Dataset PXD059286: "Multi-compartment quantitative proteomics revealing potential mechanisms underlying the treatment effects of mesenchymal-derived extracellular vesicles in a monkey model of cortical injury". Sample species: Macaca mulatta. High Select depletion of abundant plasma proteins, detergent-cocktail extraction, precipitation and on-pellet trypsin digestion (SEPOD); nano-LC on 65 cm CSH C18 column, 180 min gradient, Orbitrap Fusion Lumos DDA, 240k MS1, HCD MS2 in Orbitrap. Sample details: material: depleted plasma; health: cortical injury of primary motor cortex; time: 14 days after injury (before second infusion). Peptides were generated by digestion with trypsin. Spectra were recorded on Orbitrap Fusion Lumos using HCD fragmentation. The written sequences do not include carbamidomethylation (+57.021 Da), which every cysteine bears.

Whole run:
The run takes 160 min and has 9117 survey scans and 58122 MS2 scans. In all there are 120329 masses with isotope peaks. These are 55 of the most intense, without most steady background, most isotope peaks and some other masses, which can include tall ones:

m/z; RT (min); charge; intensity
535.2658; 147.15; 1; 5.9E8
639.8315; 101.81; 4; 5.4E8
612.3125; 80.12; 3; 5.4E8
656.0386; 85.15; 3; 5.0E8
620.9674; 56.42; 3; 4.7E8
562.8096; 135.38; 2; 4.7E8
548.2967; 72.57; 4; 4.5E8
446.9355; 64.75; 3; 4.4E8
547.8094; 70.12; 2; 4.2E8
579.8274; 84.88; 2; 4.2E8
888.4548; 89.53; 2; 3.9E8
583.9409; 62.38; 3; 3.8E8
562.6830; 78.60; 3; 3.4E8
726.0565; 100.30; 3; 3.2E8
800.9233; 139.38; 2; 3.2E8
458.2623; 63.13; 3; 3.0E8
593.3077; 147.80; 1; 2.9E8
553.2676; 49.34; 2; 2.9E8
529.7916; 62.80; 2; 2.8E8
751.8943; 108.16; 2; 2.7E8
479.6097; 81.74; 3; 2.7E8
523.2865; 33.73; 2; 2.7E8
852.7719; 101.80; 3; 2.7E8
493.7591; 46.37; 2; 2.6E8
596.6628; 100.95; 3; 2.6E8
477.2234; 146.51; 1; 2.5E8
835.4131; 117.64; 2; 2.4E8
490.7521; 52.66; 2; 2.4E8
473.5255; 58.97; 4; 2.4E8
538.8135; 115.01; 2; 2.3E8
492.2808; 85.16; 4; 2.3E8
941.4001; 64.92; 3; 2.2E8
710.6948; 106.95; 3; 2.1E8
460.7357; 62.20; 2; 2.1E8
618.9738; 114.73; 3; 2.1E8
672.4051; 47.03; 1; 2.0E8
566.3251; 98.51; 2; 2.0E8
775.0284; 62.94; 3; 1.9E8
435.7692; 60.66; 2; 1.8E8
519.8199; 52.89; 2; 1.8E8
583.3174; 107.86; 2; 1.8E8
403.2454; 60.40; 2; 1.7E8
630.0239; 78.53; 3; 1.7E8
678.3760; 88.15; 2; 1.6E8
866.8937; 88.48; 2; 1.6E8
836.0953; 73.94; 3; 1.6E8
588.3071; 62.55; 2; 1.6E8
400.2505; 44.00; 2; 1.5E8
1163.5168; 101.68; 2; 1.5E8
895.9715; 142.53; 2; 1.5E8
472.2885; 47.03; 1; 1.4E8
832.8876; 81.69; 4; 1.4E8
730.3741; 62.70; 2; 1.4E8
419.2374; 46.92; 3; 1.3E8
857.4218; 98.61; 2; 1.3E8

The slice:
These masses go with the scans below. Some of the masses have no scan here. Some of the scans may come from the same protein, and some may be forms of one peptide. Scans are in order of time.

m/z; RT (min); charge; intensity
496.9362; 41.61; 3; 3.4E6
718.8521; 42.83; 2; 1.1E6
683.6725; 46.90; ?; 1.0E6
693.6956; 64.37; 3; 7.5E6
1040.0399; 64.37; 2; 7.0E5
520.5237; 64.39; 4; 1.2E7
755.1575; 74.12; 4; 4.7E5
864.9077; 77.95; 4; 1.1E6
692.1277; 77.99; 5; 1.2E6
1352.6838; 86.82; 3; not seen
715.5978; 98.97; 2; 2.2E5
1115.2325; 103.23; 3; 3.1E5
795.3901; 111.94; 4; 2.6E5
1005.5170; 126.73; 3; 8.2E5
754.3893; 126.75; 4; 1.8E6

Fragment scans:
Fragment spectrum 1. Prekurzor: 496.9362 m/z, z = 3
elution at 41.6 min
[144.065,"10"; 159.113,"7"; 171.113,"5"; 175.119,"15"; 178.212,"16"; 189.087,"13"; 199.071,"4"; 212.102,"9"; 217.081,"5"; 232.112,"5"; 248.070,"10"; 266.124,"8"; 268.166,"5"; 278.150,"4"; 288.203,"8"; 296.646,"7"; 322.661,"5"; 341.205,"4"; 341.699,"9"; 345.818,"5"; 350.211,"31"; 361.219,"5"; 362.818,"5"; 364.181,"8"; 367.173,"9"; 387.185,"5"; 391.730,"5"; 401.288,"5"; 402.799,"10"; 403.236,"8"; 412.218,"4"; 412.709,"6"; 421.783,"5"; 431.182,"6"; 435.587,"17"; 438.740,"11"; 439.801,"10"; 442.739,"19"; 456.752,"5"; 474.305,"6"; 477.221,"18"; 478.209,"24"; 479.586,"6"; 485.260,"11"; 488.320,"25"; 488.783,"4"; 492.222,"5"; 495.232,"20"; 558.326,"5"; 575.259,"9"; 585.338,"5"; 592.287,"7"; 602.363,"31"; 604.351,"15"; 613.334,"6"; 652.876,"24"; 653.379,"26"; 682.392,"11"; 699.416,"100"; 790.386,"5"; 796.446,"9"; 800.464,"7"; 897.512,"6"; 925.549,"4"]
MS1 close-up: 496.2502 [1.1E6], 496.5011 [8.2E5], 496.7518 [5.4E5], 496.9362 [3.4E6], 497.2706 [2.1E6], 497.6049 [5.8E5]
First choice: QTHQPPTPNSLIR [75%]
Labelled peaks: [(699.42, "y6"), (602.36, "y5"), (350.21, "y6 2+"), (488.32, "y4"), (478.21, "b4-NH3"), (495.23, "b4"), (477.22, "b4-H2O"), (175.12, "y1"), (682.39, "y6-NH3"), (575.26, "b5-NH3"), (341.70, "y6-NH3 2+"), (367.17, "b3"), (212.10, "b2-H2O"), (266.12, "int HQ"), (288.20, "y2"), (296.65, "b5 2+"), (800.46, "y7"), (592.29, "b5"), (897.51, "y8"), (391.73, "y7-H2O 2+"), (387.19, "b7-NH3 2+"), (585.34, "y5-NH3"), (401.29, "y3"), (790.39, "b7"), (488.78, "y9-H2O 2+"), (341.21, "y6-H2O 2+"), (412.22, "int PNSL")]

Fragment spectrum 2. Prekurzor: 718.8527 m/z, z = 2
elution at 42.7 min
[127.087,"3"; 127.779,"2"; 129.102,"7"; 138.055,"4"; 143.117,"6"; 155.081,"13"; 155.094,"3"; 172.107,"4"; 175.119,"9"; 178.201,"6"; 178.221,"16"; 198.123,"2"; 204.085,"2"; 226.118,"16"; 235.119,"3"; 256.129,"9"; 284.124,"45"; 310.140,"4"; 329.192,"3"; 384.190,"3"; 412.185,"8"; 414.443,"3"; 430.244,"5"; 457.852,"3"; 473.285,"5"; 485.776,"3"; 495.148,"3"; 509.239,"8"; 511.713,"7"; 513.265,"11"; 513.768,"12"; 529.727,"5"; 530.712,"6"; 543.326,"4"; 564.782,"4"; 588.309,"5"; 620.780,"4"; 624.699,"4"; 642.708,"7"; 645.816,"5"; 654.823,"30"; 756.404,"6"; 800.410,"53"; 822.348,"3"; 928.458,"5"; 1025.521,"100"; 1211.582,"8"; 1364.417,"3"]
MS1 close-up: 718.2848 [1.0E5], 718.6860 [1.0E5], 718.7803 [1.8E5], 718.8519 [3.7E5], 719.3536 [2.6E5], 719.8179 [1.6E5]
First choice: GAPGEPQPCLTGPR [99%]
Source protein: Ficolin 2 (LOC100427524, F7BQZ1)
Labelled peaks: [(1025.52, "y9"), (800.41, "y7"), (284.12, "int PGE"), (654.82, "y12 2+"), (226.12, "b3"), (155.08, "int PG"), (513.77, "y9 2+ 13C"), (513.27, "y9 2+"), (175.12, "y1"), (256.13, "int TGP"), (509.24, "b6"), (1211.58, "y11"), (412.19, "b5"), (430.24, "y4"), (645.82, "y12-H2O 2+"), (928.46, "y8"), (543.33, "y5"), (384.19, "a5"), (127.09, "int PG-CO"), (329.19, "y3"), (198.12, "a3")]

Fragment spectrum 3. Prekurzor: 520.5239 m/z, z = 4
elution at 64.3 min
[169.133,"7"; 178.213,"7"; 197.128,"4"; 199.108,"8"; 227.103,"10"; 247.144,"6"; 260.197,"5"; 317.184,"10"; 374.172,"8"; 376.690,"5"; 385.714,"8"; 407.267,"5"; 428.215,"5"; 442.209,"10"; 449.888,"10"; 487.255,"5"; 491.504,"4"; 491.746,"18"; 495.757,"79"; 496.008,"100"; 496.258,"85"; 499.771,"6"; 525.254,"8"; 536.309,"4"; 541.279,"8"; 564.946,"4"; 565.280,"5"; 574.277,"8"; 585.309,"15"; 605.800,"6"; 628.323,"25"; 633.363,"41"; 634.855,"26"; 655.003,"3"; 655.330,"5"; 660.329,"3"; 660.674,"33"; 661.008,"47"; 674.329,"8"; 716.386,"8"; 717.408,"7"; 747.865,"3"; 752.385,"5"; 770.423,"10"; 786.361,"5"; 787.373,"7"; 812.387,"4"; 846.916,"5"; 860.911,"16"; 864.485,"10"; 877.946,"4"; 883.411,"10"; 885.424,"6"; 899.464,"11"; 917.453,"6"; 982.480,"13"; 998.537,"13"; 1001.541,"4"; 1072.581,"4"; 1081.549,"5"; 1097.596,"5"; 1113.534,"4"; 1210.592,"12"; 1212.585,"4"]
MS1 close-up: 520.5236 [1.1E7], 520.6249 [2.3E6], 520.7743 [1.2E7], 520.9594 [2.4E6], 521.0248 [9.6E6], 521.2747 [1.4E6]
First choice: VPEARPNSMVVEHPEFLK [99%]
Source protein: Gelsolin (GSN, F7HP21)
Labelled peaks: [(496.01, "y17 4+ 13C"), (496.26, "y17 4+ 13C2"), (495.76, "y17 4+"), (661.01, "y17 3+ 13C"), (633.36, "y5"), (660.67, "y17 3+"), (628.32, "y16 3+"), (491.75, "b9 2+"), (585.31, "y15 3+"), (982.48, "b9"), (998.54, "y8"), (899.46, "y7"), (770.42, "y6"), (317.18, "y5 2+"), (385.71, "y6 2+"), (541.28, "b10 2+"), (374.17, "int PEF"), (169.13, "a2"), (499.77, "y8 2+"), (260.20, "y2"), (407.27, "y3"), (1081.55, "b10"), (1097.60, "y9"), (487.26, "int PEFL"), (655.33, "b12 2+"), (197.13, "b2"), (536.31, "y4")]

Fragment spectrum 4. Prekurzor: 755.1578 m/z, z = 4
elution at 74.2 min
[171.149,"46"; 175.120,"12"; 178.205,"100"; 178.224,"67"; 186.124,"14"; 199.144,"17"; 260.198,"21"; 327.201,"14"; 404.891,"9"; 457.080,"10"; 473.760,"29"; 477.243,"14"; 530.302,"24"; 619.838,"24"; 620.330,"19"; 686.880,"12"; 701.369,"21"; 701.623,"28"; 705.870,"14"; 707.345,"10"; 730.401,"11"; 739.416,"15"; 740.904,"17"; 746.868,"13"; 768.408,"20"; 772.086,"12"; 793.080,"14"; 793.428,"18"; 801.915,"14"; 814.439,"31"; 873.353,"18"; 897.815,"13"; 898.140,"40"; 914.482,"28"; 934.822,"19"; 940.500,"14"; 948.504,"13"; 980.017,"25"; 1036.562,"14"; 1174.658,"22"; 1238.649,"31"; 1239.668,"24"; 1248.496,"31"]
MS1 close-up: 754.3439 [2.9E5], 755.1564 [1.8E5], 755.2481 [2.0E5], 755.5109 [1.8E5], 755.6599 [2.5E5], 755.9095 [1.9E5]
First choice: VVQGKEPAHLMSLFGGKPM(ox)IIYKGGTSR [90%]
Source protein: Gelsolin (GSN, F7HP21)
Labelled peaks: [(171.15, "a2"), (814.44, "y15 2+"), (1238.65, "y11"), (473.76, "b9 2+"), (914.48, "y17 2+"), (980.02, "y18 2+"), (530.30, "b10 2+"), (619.84, "y11 2+"), (1174.66, "y11-CH4SO"), (768.41, "y7"), (740.90, "y14 2+"), (199.14, "b2"), (793.08, "y22 3+"), (186.12, "int GK"), (940.50, "y26 3+"), (327.20, "b3"), (1036.56, "y19 2+"), (477.24, "y5"), (948.50, "b27 3+"), (897.82, "y25 3+"), (175.12, "y1"), (686.88, "b13-H2O 2+")]

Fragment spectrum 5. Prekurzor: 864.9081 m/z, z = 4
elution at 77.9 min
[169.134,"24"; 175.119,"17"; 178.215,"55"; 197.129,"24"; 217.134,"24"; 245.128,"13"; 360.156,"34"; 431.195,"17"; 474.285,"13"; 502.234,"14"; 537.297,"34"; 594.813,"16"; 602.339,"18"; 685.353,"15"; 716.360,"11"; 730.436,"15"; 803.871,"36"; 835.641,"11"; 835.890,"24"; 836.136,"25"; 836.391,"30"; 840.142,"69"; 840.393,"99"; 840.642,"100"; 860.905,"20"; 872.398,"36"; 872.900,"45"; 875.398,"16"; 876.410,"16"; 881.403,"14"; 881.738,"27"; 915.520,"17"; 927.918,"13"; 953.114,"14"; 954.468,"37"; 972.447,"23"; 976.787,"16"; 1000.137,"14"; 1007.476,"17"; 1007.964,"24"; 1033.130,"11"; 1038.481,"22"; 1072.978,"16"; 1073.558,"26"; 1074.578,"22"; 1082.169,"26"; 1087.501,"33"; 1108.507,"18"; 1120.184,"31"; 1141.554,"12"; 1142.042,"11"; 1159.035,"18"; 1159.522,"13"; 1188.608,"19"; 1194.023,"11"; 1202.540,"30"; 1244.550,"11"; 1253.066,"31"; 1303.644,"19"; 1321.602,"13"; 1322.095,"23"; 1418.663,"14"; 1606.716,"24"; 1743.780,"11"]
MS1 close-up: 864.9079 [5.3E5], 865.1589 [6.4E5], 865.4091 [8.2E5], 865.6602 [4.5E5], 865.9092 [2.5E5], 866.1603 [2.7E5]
First choice: VPFDAATLHTSTAMAAQHGMDDDGTGQKQIWR [99%]
Source protein: Gelsolin (GSN, F7HP21)
Labelled peaks: [(840.64, "y31 4+ 13C2"), (840.39, "y31 4+ 13C"), (840.14, "y31 4+"), (872.90, "y15 2+ 13C"), (954.47, "b19 2+"), (872.40, "y15 2+"), (803.87, "y14 2+"), (537.30, "y9 2+"), (360.16, "int PFD"), (1087.50, "y30 3+"), (1253.07, "y23 2+"), (1202.54, "y22 2+"), (881.74, "y24 3+ 13C"), (217.13, "int PF-CO"), (197.13, "b2"), (1606.72, "y14"), (169.13, "a2"), (1322.10, "y24 2+ 13C"), (1038.48, "y29 3+"), (1188.61, "y10"), (1303.64, "y11"), (602.34, "y4"), (1108.51, "y20 2+"), (1159.04, "y21 2+"), (175.12, "y1"), (1007.48, "y18 2+"), (915.52, "y7"), (431.20, "int PFDA"), (594.81, "y10 2+"), (1072.98, "y19 2+"), (730.44, "y5"), (1000.14, "y28 3+"), (502.23, "int PFDAA"), (1418.66, "y12"), (881.40, "y24 3+"), (1321.60, "y24 2+"), (474.29, "y3"), (245.13, "int PF"), (927.92, "y16-NH3 2+"), (1743.78, "y15"), (1244.55, "y23-NH3 2+"), (1194.02, "y22-NH3 2+")]

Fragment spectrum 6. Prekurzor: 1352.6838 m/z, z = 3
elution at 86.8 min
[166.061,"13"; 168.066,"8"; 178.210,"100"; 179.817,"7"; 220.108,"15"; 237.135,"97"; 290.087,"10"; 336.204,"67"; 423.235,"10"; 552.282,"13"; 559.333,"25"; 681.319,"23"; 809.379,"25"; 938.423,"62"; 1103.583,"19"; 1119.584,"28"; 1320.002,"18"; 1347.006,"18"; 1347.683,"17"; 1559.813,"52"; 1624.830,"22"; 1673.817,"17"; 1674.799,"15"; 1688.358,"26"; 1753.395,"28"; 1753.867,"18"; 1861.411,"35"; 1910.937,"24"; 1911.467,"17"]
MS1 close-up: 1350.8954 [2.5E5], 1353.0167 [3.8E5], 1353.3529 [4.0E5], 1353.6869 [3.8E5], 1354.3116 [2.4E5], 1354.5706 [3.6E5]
First choice: VHVSEEGAEPEAMLQVLGPKPALPAGTEDTAKEDAANRK [90%]
Source protein: Gelsolin (GSN, F7HP21)
Labelled peaks: [(237.14, "b2"), (336.20, "b3"), (938.42, "b9"), (1559.81, "y30 2+"), (1688.36, "y33 2+"), (559.33, "y5"), (809.38, "b8"), (681.32, "b6"), (1103.58, "y10"), (1347.01, "prec-NH3 3+"), (1673.82, "y16"), (552.28, "b5"), (423.24, "b4")]

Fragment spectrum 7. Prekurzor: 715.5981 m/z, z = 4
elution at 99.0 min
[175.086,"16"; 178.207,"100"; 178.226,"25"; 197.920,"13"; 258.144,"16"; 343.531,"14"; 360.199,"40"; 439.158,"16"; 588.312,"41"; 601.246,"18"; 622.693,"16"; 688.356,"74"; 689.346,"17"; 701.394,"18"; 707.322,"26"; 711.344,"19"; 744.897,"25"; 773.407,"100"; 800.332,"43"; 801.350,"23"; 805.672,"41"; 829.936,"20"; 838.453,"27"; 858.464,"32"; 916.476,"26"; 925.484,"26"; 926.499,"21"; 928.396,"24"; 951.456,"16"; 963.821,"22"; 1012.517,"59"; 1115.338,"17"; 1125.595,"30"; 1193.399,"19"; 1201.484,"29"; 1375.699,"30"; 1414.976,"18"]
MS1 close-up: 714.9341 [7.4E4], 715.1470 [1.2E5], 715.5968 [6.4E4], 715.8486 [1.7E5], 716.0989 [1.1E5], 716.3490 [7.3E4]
First choice: NW(ox)RDPDQTDGLGLSYLSSHIANVER [60%]; alternatively NWRDP(ox)DQTDGLGLSYLSSHIANVER [10%]
Too few site-determining ions to place the modification firmly.
Source protein: Gelsolin (GSN, F7HP21), if the peptide is right
Labelled peaks, taking the likeliest candidate: [(773.41, "y14 2+"), (688.36, "y12 2+"), (1012.52, "y9"), (800.33, "b6"), (588.31, "y5"), (858.46, "y16 2+"), (1375.70, "y12"), (1125.60, "y10"), (1201.48, "b10"), (838.45, "y7"), (925.48, "y8"), (744.90, "y13 2+"), (928.40, "b7"), (829.94, "y15 2+"), (711.34, "prec-NH3 4+"), (701.39, "y6"), (601.25, "b10 2+"), (258.14, "int GLS")]

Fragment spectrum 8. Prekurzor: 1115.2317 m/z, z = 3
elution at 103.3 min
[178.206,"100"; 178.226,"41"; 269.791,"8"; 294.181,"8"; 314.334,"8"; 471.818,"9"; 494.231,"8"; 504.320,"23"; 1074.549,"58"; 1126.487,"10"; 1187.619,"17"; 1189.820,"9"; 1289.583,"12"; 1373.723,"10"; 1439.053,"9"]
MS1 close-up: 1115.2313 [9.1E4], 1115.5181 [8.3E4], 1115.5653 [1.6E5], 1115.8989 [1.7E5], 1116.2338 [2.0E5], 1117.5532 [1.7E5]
First choice: TASDFITKM(ox)DYPKQTQVSVLPEGGETPLFK [60%]
Source protein: Gelsolin (GSN, F7HP21), if the peptide is right
Labelled peaks: [(1074.55, "y10"), (504.32, "y4"), (1187.62, "y11"), (1289.58, "b11"), (1373.72, "y13"), (1126.49, "b10"), (294.18, "y2")]

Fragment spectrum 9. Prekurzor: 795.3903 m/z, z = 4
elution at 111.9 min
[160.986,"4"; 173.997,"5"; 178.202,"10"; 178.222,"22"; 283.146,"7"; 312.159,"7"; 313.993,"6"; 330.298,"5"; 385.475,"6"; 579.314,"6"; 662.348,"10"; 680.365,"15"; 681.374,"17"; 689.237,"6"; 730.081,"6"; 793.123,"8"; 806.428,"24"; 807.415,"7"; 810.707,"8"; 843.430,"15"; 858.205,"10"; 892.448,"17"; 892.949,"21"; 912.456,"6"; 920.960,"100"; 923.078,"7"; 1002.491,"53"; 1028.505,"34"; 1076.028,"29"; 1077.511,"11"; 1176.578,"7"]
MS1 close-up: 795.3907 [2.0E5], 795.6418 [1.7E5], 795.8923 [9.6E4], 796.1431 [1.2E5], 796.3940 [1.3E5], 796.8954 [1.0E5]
First choice: VPVDPATYGQFYGGDSYIILYNYRHGGR [90%]
Source protein: Gelsolin (GSN, F7HP21)
Labelled peaks: [(920.96, "y16 2+"), (1002.49, "y17 2+"), (1028.51, "b10"), (1076.03, "y18 2+"), (806.43, "y13 2+"), (892.95, "y15 2+ 13C"), (892.45, "y15 2+"), (681.37, "y11 2+"), (843.43, "b8"), (680.37, "b7"), (662.35, "b7-H2O"), (312.16, "int PVD"), (912.46, "y16-NH3 2+"), (579.31, "b6")]

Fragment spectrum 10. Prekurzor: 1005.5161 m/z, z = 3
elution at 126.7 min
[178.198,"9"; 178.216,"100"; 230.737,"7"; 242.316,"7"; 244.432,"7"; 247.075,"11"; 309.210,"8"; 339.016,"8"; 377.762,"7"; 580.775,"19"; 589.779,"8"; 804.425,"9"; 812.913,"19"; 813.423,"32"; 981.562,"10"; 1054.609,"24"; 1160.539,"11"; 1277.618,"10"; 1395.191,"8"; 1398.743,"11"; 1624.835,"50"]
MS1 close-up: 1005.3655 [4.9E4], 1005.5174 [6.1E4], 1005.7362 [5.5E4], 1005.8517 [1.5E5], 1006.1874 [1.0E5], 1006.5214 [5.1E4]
First choice: MDYPKQTQVSVLPEGGETPLFKQFFK [60%]
Source protein: Gelsolin (GSN, F7HP21), if the peptide is right
Labelled peaks: [(1624.84, "y14"), (1054.61, "y8"), (580.78, "b10-H2O 2+"), (247.08, "b2"), (1160.54, "b10-H2O"), (1398.74, "y12"), (1277.62, "b11"), (589.78, "b10 2+")]

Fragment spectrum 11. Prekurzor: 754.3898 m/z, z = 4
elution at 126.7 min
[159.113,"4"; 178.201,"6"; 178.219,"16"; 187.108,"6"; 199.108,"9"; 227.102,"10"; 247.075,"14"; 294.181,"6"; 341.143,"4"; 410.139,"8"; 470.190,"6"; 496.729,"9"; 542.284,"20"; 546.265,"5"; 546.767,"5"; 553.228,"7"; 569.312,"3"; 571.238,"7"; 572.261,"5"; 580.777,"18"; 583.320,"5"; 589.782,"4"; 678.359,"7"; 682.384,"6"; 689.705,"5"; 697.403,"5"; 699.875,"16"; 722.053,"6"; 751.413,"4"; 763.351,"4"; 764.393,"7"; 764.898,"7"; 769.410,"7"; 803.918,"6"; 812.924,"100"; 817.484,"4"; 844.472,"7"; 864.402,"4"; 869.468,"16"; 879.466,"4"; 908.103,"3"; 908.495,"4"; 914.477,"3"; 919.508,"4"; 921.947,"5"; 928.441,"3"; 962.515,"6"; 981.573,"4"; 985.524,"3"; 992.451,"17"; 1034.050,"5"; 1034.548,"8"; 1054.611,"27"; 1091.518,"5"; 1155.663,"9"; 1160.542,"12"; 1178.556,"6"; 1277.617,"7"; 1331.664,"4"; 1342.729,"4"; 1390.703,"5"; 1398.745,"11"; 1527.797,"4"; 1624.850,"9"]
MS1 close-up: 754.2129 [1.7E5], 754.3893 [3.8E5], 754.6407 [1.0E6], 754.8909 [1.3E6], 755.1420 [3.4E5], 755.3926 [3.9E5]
First choice: MDYPKQTQVSVLPEGGETPLFKQFFK [99%]
Source protein: Gelsolin (GSN, F7HP21)
Labelled peaks: [(812.92, "y14 2+"), (1054.61, "y8"), (542.28, "y14 3+"), (580.78, "b10-H2O 2+"), (992.45, "b8"), (869.47, "y15 2+"), (699.88, "y12 2+"), (247.08, "b2"), (1160.54, "b10-H2O"), (1398.75, "y12"), (227.10, "int PE"), (199.11, "int TP"), (1155.66, "y9"), (496.73, "b8 2+"), (1624.85, "y14"), (410.14, "b3"), (764.90, "y13 2+ 13C"), (571.24, "int PEGGET"), (844.47, "y6"), (1277.62, "b11"), (764.39, "y13 2+"), (187.11, "int VS"), (470.19, "int PEGGE"), (803.92, "y14-H2O 2+"), (962.52, "y17 2+"), (294.18, "y2"), (1178.56, "b10"), (546.77, "b9 2+ 13C"), (583.32, "int PKQTQ"), (697.40, "y5"), (1091.52, "b9"), (546.27, "b9 2+"), (921.95, "b17-NH3 2+"), (1390.70, "b12"), (589.78, "b10 2+"), (159.11, "int VS-CO"), (751.41, "y20 3+"), (864.40, "b7"), (1527.80, "y13"), (763.35, "b6"), (569.31, "y4")]

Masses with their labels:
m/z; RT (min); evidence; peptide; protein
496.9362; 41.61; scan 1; QTHQPPTPNSLIR (uncertain); -
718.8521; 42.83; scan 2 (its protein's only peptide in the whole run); GAPGEPQPCLTGPR; Ficolin 2 (F7BQZ1) (rests on one peptide)
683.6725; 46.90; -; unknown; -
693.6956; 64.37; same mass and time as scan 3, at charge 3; VPEARPNSMVVEHPEFLK; GSN
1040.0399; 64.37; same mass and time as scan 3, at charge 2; VPEARPNSMVVEHPEFLK; GSN
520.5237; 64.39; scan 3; VPEARPNSMVVEHPEFLK; GSN
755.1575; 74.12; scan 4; VVQGKEPAHLMSLFGGKPM(ox)IIYKGGTSR; GSN
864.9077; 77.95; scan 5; VPFDAATLHTSTAMAAQHGMDDDGTGQKQIWR; GSN
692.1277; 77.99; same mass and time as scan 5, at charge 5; VPFDAATLHTSTAMAAQHGMDDDGTGQKQIWR; GSN
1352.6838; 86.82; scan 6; VHVSEEGAEPEAMLQVLGPKPALPAGTEDTAKEDAANRK; GSN
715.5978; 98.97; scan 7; NW(ox)RDPDQTDGLGLSYLSSHIANVER (uncertain); GSN, if the peptide is right
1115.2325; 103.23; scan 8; TASDFITKM(ox)DYPKQTQVSVLPEGGETPLFK (uncertain); GSN, if the peptide is right
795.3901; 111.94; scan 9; VPVDPATYGQFYGGDSYIILYNYRHGGR; GSN
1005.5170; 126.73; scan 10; MDYPKQTQVSVLPEGGETPLFKQFFK (uncertain); GSN, if the peptide is right
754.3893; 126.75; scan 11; MDYPKQTQVSVLPEGGETPLFKQFFK; GSN

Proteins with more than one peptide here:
- Scans 3, 4, 5, 6, 9 and 11: 6 peptides of Gelsolin (GSN, F7HP21). These scans cover residues 71-88, 285-323, 396-421, 447-478, 485-512 and 553-580 of its 809 residues. Scans 7, 8 and 10 may belong here too.